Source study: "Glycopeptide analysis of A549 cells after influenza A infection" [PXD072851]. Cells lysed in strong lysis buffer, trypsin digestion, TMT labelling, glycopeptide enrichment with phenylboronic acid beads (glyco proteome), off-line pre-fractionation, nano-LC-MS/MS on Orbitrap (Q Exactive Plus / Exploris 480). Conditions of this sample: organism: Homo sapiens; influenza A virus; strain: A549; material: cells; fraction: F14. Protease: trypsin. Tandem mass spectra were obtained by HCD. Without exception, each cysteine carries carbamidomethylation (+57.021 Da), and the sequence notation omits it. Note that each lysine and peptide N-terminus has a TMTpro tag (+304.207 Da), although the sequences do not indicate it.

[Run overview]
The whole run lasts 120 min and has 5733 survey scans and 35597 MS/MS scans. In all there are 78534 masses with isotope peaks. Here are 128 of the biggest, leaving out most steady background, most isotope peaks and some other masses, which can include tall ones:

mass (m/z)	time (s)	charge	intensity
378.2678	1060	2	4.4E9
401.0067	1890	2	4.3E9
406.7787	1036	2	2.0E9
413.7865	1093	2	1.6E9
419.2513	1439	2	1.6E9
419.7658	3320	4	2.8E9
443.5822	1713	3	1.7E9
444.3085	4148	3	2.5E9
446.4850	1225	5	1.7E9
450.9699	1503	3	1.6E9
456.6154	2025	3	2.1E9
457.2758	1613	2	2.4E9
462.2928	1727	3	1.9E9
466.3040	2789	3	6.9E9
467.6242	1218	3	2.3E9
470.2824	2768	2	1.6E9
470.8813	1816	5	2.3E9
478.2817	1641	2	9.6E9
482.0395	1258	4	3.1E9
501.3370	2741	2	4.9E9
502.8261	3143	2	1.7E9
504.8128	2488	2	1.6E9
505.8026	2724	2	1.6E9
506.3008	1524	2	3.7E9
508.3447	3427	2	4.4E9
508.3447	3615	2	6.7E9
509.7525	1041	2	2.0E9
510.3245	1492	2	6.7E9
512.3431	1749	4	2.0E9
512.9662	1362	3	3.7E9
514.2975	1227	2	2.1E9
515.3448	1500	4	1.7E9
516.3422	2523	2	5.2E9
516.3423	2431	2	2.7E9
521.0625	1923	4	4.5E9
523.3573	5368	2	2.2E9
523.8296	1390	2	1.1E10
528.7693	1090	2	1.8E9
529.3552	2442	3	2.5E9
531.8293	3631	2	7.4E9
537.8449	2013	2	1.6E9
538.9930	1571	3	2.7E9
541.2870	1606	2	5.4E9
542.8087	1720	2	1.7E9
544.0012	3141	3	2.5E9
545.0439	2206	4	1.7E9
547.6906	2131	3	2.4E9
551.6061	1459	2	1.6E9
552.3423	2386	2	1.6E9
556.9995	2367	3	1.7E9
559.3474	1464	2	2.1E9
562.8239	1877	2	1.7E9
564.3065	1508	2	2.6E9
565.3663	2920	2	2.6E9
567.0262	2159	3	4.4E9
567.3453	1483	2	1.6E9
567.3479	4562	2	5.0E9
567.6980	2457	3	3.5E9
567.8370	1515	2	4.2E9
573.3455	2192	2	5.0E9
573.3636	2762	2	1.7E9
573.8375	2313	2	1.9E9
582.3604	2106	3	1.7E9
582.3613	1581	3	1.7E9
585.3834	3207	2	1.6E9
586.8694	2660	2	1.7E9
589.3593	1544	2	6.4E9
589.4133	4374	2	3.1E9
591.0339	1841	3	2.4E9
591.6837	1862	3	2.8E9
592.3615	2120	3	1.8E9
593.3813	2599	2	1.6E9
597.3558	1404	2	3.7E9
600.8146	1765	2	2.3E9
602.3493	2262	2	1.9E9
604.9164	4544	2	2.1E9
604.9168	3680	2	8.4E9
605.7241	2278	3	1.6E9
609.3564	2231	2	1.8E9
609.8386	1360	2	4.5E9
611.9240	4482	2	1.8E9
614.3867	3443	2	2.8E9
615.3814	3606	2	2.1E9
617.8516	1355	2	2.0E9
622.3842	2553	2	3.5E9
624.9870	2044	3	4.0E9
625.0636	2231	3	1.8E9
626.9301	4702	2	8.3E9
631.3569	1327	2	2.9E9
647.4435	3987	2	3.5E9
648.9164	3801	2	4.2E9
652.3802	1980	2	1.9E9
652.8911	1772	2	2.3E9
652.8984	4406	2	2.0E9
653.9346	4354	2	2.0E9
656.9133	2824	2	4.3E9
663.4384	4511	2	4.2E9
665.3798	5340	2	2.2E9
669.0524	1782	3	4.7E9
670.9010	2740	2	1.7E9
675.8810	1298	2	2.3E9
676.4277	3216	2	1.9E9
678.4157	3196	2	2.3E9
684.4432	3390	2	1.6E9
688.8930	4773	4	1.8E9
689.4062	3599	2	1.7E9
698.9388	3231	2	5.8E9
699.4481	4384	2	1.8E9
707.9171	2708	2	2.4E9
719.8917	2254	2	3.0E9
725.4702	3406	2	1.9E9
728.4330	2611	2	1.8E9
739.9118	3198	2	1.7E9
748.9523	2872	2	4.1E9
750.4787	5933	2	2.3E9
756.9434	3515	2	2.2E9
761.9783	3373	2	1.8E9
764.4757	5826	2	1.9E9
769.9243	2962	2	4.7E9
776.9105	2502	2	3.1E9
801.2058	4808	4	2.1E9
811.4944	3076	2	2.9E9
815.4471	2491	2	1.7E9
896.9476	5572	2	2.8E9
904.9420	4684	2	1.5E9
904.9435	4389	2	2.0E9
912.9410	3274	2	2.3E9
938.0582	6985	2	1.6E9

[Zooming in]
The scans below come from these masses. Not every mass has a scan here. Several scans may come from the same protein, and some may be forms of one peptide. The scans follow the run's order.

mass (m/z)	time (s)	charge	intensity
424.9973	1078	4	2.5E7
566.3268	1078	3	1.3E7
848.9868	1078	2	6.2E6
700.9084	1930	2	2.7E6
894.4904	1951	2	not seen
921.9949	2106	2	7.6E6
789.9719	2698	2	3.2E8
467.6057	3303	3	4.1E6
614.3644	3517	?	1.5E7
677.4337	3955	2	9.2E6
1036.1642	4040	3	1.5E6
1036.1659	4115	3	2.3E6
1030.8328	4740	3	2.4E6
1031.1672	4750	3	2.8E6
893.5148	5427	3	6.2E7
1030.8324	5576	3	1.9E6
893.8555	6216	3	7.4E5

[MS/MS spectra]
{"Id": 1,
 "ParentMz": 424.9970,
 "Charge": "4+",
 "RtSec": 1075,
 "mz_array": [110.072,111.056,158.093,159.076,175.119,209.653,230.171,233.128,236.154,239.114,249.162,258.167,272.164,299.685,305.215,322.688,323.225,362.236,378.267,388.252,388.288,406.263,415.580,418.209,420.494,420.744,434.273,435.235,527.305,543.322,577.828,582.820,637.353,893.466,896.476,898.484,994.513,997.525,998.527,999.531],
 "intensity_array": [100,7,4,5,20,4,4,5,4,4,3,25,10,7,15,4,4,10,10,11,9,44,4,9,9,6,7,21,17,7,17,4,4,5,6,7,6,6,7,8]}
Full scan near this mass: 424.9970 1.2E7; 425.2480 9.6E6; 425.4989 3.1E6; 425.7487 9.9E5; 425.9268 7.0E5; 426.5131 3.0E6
Potential peptides:
1) THTGEKPYR, probability 99%
Source protein: Zinc finger protein 606 (ZNF606, Q8WXB4) (or a close relative)
Explained peaks:
ion	m/z
immonium H	110.072
b1	406.263
y3	435.235
y1	175.119
y6²⁺	527.305
y7²⁺	577.828
whole tag	305.215
b2²⁺	272.164
a1	378.267
parent-H2O⁴⁺	420.494
y3-NH3	418.209
y4²⁺	434.273
b2	543.322
parent-NH3⁴⁺	420.744
int(TG)	159.076
int(HT)	239.114
b3²⁺	322.688
y1-NH3	158.093
y8-H2O²⁺	637.353

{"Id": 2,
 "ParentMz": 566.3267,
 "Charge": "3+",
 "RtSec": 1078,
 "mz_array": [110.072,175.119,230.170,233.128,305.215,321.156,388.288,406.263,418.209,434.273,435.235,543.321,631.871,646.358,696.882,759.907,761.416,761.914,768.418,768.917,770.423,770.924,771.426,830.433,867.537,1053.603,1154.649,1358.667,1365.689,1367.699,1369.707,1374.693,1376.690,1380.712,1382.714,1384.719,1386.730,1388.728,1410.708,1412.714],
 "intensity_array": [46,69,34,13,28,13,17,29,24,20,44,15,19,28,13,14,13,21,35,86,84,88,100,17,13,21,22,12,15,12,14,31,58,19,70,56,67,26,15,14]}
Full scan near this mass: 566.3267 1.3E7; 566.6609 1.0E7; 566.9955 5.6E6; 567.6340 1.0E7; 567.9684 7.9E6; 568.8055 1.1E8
The same neutral mass as scan 1, in a different charge state and at about the same time. Shared peaks include that scan's b1, b2, y1, y3 and y4²⁺.
Potential peptides:
1) THTGEKPYR, probability 99%
Source protein: Zinc finger protein 606 (ZNF606, Q8WXB4) (or a close relative)
Explained peaks:
ion	m/z
y1	175.119
immonium H	110.072
y3	435.235
b1	406.263
whole tag	305.215
y8²⁺	646.358
y3-NH3	418.209
y7	1154.649
y6	1053.603
y4²⁺	434.273
b6²⁺	631.871
b5	830.433
b2	543.321
y4	867.537
y2-NH3	321.156

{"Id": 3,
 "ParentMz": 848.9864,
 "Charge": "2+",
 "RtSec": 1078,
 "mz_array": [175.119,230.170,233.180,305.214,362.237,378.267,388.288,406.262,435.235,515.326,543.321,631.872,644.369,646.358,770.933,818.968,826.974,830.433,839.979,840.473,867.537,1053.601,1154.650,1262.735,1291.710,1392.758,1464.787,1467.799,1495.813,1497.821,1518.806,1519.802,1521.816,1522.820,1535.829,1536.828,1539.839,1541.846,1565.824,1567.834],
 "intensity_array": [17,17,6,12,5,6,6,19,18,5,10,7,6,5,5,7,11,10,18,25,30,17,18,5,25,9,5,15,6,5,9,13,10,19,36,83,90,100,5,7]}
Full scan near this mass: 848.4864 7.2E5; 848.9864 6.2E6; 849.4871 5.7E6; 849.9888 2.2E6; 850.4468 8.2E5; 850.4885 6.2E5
Same neutral mass as scan 2, in a different charge state and at about the same time. Recurring here: that scan's b5, b6²⁺, y1, y3, y4, y6, y7 and y8²⁺.
Potential peptides:
1) THTGEKPYR, probability 99%
Source protein: Zinc finger protein 606 (ZNF606, Q8WXB4) (or a close relative)
Explained peaks:
ion	m/z
y4	867.537
parent-NH3²⁺	840.473
y8	1291.710
b1	406.262
parent-H2O²⁺	839.979
y3	435.235
y7	1154.650
y6	1053.601
y1	175.119
whole tag	305.214
b5	830.433
b2	543.321
b6²⁺	631.872
b3	644.369
a1	378.267
y8²⁺	646.358
a2	515.326
b6	1262.735

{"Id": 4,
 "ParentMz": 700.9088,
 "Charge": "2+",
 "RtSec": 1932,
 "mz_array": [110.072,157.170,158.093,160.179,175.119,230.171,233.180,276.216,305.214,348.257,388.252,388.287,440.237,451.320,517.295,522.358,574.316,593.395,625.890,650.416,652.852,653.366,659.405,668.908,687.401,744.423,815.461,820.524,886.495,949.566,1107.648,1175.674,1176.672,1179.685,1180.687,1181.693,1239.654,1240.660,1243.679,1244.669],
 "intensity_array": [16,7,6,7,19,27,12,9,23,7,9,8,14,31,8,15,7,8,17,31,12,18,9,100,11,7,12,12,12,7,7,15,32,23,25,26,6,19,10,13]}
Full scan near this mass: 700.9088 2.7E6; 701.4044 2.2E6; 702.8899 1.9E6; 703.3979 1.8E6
Potential peptides:
1) M[+15.9949]EGIGAAK, probability 99%
Source protein: Zinc finger and BTB domain-containing protein 4 (ZBTB4, Q9P1Z0)
Explained peaks:
ion	m/z
parent-CH4SO²⁺	668.908
y1	451.320
y4	650.416
whole tag	305.214
y2	522.358
b6-CH4SO	815.461
y6	820.524
b7-CH4SO	886.495
b4-CH4SO	687.401
y3	593.395
b2-CH4SO	517.295
y7	949.566
b5-CH4SO	744.423
b3-CH4SO	574.316

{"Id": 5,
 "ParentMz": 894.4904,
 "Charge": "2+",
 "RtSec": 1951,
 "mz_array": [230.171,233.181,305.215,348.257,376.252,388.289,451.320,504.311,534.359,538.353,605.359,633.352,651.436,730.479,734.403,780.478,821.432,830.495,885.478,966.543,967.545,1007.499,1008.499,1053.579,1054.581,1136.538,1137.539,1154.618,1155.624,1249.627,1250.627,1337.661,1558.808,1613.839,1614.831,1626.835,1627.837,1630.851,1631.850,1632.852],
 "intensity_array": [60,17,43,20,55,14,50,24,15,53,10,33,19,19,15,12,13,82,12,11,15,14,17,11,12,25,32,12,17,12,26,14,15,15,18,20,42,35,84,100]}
Potential peptides:
1) AQETSGEEISK via the M+1 peak, probability 99%
Source protein: Insulin-like growth factor-binding protein 1 (IGFBP1, P08833)
Explained peaks:
ion	m/z
b1	376.252
y2	538.353
y1	451.320
whole tag	305.215
b3	633.352
b8 13C	1137.539
b9 13C	1250.627
b8	1136.538
b2	504.311
a1	348.257
y3	651.436
b7 13C	1008.499
y8 13C	1155.624
b4	734.403
y6 13C	967.545
b7	1007.499
b5	821.432
parent-NH3²⁺	885.478
y8	1154.618
b9	1249.627
y7 13C	1054.581
y4	780.478
y7	1053.579
y6	966.543
a3	605.359

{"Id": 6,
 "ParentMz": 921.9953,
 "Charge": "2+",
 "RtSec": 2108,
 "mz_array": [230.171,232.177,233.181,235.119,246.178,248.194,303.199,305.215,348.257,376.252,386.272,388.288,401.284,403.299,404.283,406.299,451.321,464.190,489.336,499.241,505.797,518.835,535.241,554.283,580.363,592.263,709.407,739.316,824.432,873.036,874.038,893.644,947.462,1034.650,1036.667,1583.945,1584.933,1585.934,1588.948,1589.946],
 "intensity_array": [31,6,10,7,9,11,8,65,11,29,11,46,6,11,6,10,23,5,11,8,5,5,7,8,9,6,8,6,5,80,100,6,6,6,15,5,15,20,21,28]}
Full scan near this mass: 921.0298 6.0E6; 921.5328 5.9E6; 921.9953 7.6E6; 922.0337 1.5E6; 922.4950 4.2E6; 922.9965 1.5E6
Potential peptides: unidentified

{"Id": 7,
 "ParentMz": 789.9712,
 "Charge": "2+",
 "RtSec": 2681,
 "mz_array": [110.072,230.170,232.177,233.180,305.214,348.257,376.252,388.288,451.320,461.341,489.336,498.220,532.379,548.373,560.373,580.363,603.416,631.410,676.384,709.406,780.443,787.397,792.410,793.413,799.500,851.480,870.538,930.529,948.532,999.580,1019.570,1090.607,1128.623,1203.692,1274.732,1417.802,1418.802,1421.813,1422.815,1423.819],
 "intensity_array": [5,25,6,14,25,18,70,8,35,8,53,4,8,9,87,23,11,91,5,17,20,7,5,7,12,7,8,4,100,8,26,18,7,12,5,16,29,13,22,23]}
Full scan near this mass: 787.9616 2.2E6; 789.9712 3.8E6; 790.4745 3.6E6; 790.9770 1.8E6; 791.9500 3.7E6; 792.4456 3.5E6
Potential peptides:
1) ALAAPAAEEK, probability 99%
Source protein: Large neutral amino acids transporter small subunit 1 (SLC7A5, Q01650)
Explained peaks:
ion	m/z
y6	948.532
b4	631.410
b3	560.373
b1	376.252
b2	489.336
y1	451.320
y7	1019.570
whole tag	305.214
y2	580.363
y4	780.443
a1	348.257
y8	1090.607
y3	709.406
y9	1203.692
b6	799.500
a4	603.416
a2	461.341
b8	999.580
b7	870.538
a3	532.379
y5	851.480
b9	1128.623
int(PAAEE)	498.220
y6-H2O	930.529

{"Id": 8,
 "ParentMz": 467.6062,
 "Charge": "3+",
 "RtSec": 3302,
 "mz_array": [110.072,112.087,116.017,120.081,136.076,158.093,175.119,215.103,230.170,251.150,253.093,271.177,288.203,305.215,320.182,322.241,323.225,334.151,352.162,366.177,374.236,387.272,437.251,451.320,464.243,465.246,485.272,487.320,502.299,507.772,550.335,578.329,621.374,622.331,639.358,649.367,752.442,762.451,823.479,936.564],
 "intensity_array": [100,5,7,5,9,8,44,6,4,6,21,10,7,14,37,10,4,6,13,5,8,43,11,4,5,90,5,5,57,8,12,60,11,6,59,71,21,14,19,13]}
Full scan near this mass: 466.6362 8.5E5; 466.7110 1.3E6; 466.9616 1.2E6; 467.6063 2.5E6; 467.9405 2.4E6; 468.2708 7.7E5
Potential peptides:
1) CLAIHDVIR, probability 99%
Source protein: Probable ATP-dependent RNA helicase DHX40 (DHX40, Q8IX18)
Explained peaks:
ion	m/z
immonium H	110.072
b1	465.246
b3	649.367
b2	578.329
y5	639.358
y4	502.299
y1	175.119
y3	387.272
y5²⁺	320.182
y6	752.442
int(HD)	253.093
y7	823.479
b4	762.451
whole tag	305.215
int(HDV)	352.162
y8	936.564
a2	550.335
a1	437.251
a3	621.374
y2-NH3	271.177
b6²⁺	507.772
y1-NH3	158.093
y2	288.203
y5-NH3	622.331
int(DV)	215.103
int(IH)	251.150
int(IHD)	366.177
immonium R-NH3	112.087
y4-NH3	485.272

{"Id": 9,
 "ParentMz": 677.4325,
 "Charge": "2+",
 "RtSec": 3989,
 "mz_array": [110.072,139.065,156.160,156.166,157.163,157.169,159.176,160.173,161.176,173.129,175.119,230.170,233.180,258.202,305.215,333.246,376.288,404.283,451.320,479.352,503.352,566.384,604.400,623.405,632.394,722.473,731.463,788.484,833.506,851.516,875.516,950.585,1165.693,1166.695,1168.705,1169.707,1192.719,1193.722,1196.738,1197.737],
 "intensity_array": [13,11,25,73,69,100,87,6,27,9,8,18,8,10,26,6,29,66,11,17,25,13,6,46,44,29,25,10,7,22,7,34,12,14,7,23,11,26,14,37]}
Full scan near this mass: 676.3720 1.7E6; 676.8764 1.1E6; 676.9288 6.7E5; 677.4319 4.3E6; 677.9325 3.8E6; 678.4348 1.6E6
Potential peptides:
1) VVESLAK, probability 95%
Source protein: Insulin-like growth factor-binding protein 1 (IGFBP1, P08833)
Explained peaks:
ion	m/z
b1	404.283
b3	632.394
y6	950.585
a1	376.288
y4	722.473
whole tag	305.215
b2	503.352
y5	851.516
y1	451.320
y5-H2O	833.506
a3	604.400

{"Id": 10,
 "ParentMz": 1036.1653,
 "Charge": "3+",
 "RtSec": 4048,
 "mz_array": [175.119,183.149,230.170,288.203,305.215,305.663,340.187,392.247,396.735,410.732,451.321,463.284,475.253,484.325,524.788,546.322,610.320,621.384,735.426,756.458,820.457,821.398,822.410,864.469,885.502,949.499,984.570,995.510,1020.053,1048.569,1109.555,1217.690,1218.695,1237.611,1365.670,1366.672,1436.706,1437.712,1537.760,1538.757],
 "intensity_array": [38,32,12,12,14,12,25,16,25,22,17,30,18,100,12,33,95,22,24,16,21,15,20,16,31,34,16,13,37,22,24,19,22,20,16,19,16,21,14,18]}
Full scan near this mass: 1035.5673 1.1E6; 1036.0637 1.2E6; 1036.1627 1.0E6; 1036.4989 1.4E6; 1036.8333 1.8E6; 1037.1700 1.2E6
Potential peptides:
1) SAM[+15.9949]PIEVMM[+15.9949]NETAQQNMENHPVIR, probability 55%
2) SAM[+15.9949]PIEVM[+15.9949]MNETAQQNMENHPVIR, probability 45%
Source protein: Cleavage stimulation factor subunit 1 (CSTF1, Q05048)
Explained peaks (first sequence):
ion	m/z
y4	484.325
b3	610.320
y1	175.119
b6	949.499
b3-CH4SO	546.322
b6-CH4SO	885.502
b2	463.284
int(PIE)	340.187
y9	1109.555
y6	735.426
y5	621.384
b7	1048.569
y12 13C	1437.712
b5	820.457
y10	1237.611
y11 13C	1366.672
y13 13C	1538.757
y12	1436.706
y11	1365.670
b5-CH4SO	756.458
b7-CH4SO	984.570
b1	392.247
y7	864.469
y13	1537.760
whole tag	305.215
y8	995.510
y2	288.203

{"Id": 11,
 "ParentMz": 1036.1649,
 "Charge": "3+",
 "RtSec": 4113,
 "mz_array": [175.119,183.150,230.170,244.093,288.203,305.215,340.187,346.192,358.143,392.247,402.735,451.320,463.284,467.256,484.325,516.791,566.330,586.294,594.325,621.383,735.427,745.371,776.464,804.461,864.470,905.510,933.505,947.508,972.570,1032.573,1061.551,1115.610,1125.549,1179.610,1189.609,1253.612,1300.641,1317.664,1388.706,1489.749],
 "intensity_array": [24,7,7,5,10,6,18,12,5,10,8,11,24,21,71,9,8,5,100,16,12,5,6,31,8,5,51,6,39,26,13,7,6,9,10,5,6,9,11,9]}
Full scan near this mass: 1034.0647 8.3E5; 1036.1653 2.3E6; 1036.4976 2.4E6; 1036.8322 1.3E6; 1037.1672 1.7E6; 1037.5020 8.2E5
Potential peptides:
1) SAMPIEVM[+15.9949]MNETAQQNM[+15.9949]ENHPVIR, probability 90%
2) SAMPIEVMM[+15.9949]NETAQQNM[+15.9949]ENHPVIR, probability 10%
Source protein: Cleavage stimulation factor subunit 1 (CSTF1, Q05048)
Explained peaks (first sequence):
ion	m/z
b3	594.325
y4	484.325
b6	933.505
b5	804.461
b7	1032.573
y1	175.119
b2	463.284
int(PIE)	340.187
y5	621.383
y9-CH4SO	1061.551
y6	735.427
y12-CH4SO	1388.706
y10-CH4SO	1189.609
b1	392.247
y2	288.203
y11-CH4SO	1317.664
b8	1179.610
y13-CH4SO	1489.749
a3	566.330
y7	864.470
b8-CH4SO	1115.610
a5	776.464
y8-CH4SO	947.508
y9	1125.549
whole tag	305.215
a6	905.510
int(PIEVM[+15.9949])	586.294
int(NE)	244.093
y10	1253.612

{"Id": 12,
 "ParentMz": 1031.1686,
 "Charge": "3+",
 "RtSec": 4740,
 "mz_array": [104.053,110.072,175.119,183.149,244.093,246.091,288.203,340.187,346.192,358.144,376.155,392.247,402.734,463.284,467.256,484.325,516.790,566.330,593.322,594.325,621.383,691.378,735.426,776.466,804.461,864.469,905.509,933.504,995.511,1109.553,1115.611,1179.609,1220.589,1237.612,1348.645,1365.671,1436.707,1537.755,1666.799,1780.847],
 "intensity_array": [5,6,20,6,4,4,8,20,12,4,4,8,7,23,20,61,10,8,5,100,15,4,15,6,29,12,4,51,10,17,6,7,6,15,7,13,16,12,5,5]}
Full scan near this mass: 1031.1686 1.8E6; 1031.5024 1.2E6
Potential peptides:
1) SAMPIEVM[+15.9949]MNETAQQNMENHPVIR via the M+1 peak, probability 95%
Source protein: Cleavage stimulation factor subunit 1 (CSTF1, Q05048)
Explained peaks:
ion	m/z
b3	594.325
y4	484.325
b6	933.504
b5	804.461
b2	463.284
y1	175.119
int(PIE)	340.187
y9	1109.553
y12	1436.707
y6	735.426
y10	1237.612
y5	621.383
y11	1365.671
y13	1537.755
y7	864.469
y8	995.511
a3	566.330
b1	392.247
y2	288.203
b8	1179.609
y11-NH3	1348.645
b8-CH4SO	1115.611
immonium H	110.072
y10-NH3	1220.589
a5	776.466
y15	1780.847
immonium M	104.053
y14	1666.799
int(NE)	244.093
int(EVM[+15.9949]-H2O)	358.144
int(EVM[+15.9949])	376.155
a6	905.509
int(MN)	246.091
b4	691.378

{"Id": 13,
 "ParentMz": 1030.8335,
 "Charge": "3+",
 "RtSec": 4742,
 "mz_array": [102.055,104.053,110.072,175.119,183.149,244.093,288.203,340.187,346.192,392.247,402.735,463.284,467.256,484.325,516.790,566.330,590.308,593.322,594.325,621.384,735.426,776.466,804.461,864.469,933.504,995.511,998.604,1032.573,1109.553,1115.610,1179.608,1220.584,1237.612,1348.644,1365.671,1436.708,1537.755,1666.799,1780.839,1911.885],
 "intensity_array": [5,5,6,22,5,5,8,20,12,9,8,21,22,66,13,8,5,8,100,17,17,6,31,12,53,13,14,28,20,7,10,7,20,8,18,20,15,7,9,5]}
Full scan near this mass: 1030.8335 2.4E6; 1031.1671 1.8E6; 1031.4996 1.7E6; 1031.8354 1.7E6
Against scan 11, this peptide measures about 15.99 Da lighter. Shared peaks include scan 11's b7, b8, y1, y2, y4, y5, y6 and y7. Shifted by that mass: scan 11's y9 to 1109.553, y10 to 1237.612.
Potential peptides:
1) SAMPIEVM[+15.9949]MNETAQQNMENHPVIR, probability 99%
Source protein: Cleavage stimulation factor subunit 1 (CSTF1, Q05048)
Explained peaks:
ion	m/z
b3	594.325
y4	484.325
b6	933.504
b5	804.461
b7	1032.573
y1	175.119
b2	463.284
y9	1109.553
y12	1436.708
y10	1237.612
int(PIE)	340.187
y11	1365.671
y6	735.426
y5	621.384
y13	1537.755
y8	995.511
y7	864.469
b8	1179.608
y15	1780.839
b1	392.247
y11-NH3	1348.644
a3	566.330
y2	288.203
y14	1666.799
y10-NH3	1220.584
b8-CH4SO	1115.610
immonium H	110.072
a5	776.466
int(NE)	244.093
y16	1911.885
immonium M	104.053
immonium E	102.055

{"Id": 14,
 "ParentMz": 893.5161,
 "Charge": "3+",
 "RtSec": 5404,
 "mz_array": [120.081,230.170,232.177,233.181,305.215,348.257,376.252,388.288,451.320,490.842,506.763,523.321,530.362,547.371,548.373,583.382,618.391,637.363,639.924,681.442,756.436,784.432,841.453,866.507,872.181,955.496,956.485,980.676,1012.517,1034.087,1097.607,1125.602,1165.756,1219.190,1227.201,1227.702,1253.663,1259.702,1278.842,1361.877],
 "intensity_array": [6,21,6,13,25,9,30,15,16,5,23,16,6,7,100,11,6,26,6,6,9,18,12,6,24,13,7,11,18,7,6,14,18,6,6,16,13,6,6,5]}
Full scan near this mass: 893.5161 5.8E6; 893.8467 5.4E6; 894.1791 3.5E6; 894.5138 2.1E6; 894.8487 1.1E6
Potential peptides:
1) AFNFGNGLQM[+15.9949]LGQKPK, probability 99%
Source protein: Fatty acid CoA ligase Acsl3 (ACSL3, O95573)
Explained peaks:
ion	m/z
y2	548.373
b1	376.252
b3	637.363
whole tag	305.215
parent-CH4SO³⁺	872.181
b7	1012.517
y5	1165.756
b4	784.432
y1	451.320
b2	523.321
b8	1125.602
b6	955.496
b9	1253.663
b5	841.453
y5²⁺	583.382
y3	980.676
a1	348.257
a4	756.436
immonium F	120.081
y2-H2O	530.362
a8	1097.607
y6	1278.842
int(GQK)	618.391
y6²⁺	639.924
y7-CH4SO	1361.877
y3²⁺	490.842

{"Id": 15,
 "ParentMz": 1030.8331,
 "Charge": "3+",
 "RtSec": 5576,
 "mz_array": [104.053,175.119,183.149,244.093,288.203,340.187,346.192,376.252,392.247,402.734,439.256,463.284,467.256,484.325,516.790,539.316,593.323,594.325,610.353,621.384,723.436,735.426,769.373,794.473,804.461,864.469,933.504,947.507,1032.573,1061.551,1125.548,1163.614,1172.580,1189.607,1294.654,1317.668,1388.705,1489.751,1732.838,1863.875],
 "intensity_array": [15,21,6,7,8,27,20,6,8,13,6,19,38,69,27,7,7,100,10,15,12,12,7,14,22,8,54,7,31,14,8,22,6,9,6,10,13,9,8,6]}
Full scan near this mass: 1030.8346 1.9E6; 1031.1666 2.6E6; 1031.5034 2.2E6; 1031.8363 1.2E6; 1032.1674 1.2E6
The same precursor as scan 13, but 14 min later. A modification may sit on another residue here, which would move the fragments between the two sites. Recurring here: that scan's b6, b7, y1, y2, y4, y5, y6 and y7.
Potential peptides:
1) SAMPIEVMMNETAQQNM[+15.9949]ENHPVIR, probability 99%
Source protein: Cleavage stimulation factor subunit 1 (CSTF1, Q05048)
Explained peaks:
ion	m/z
b3	594.325
y4	484.325
b6	933.504
b7	1032.573
int(PIE)	340.187
b8	1163.614
b5	804.461
y1	175.119
b2	463.284
y5	621.384
immonium M	104.053
y9-CH4SO	1061.551
y12-CH4SO	1388.705
y6	735.426
y11-CH4SO	1317.668
y10-CH4SO	1189.607
y13-CH4SO	1489.751
y15-CH4SO	1732.838
y2	288.203
y9	1125.548
y7	864.469
b1	392.247
y8-CH4SO	947.507
int(NE)	244.093
int(PIEV)	439.256
b9	1294.654
y16-CH4SO	1863.875

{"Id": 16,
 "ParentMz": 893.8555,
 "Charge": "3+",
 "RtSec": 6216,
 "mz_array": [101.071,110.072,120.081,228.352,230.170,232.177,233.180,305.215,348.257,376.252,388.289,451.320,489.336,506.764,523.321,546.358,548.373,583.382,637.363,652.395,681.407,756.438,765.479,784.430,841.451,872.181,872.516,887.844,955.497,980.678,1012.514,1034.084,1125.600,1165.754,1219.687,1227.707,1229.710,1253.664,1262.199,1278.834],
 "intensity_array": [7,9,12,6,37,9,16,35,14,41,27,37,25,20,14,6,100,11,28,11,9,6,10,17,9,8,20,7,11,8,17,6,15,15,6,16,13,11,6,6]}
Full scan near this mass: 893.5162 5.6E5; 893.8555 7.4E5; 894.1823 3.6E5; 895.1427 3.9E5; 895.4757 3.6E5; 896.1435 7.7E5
Potential peptides:
1) AFNFGNGLQM[+15.9949]LGQKPK via the M+1 peak, probability 90%
Source protein: Fatty acid CoA ligase Acsl3 (ACSL3, O95573)
Explained peaks:
ion	m/z
y2	548.373
b1	376.252
y1	451.320
whole tag	305.215
b3	637.363
parent-CH4SO³⁺ 13C	872.516
b7	1012.514
b4	784.430
y5	1165.754
b8	1125.600
b2	523.321
a1	348.257
immonium F	120.081
b9	1253.664
y5²⁺	583.382
b6	955.497
b5	841.451
y3	980.678
parent-CH4SO³⁺	872.181
immonium Q	101.071
parent-NH3³⁺	887.844
a4	756.438
y6	1278.834
y4-NH3²⁺	546.358

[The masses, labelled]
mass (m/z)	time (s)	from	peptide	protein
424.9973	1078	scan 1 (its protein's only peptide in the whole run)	THTGEKPYR	ZNF606 (or a close relative) (rests on one peptide)
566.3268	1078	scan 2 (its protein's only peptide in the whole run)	THTGEKPYR	ZNF606 (or a close relative) (rests on one peptide)
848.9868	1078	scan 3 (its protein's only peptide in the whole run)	THTGEKPYR	ZNF606 (or a close relative) (rests on one peptide)
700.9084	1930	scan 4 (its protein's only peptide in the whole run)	M[+15.9949]EGIGAAK	ZBTB4 (rests on one peptide)
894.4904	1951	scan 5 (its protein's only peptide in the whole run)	AQETSGEEISK via the M+1 peak	IGFBP1 (rests on one peptide)
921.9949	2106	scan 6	unknown	-
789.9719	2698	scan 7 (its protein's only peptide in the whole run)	ALAAPAAEEK	SLC7A5 (rests on one peptide)
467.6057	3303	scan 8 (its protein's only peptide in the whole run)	CLAIHDVIR	DHX40 (rests on one peptide)
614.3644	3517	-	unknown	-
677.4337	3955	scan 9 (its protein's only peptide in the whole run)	VVESLAK	IGFBP1 (rests on one peptide)
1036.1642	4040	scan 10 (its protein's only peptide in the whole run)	SAM[+15.9949]PIEVMM[+15.9949]NETAQQNMENHPVIR (site uncertain)	CSTF1 (rests on one peptide)
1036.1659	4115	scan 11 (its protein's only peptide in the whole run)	SAMPIEVM[+15.9949]MNETAQQNM[+15.9949]ENHPVIR (site uncertain)	CSTF1 (rests on one peptide)
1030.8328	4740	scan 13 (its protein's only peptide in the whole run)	SAMPIEVM[+15.9949]MNETAQQNMENHPVIR	CSTF1 (rests on one peptide)
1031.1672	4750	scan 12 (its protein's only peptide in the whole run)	SAMPIEVM[+15.9949]MNETAQQNMENHPVIR via the M+1 peak	CSTF1 (rests on one peptide)
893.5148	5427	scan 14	AFNFGNGLQM[+15.9949]LGQKPK	ACSL3
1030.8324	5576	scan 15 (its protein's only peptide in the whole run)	SAMPIEVMMNETAQQNM[+15.9949]ENHPVIR	CSTF1 (rests on one peptide)
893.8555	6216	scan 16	AFNFGNGLQM[+15.9949]LGQKPK via the M+1 peak	ACSL3

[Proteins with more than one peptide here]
- Scans 5 and 9: 2 peptides of Insulin-like growth factor-binding protein 1 (IGFBP1, P08833). These scans cover residues 183-200 of its 259 residues.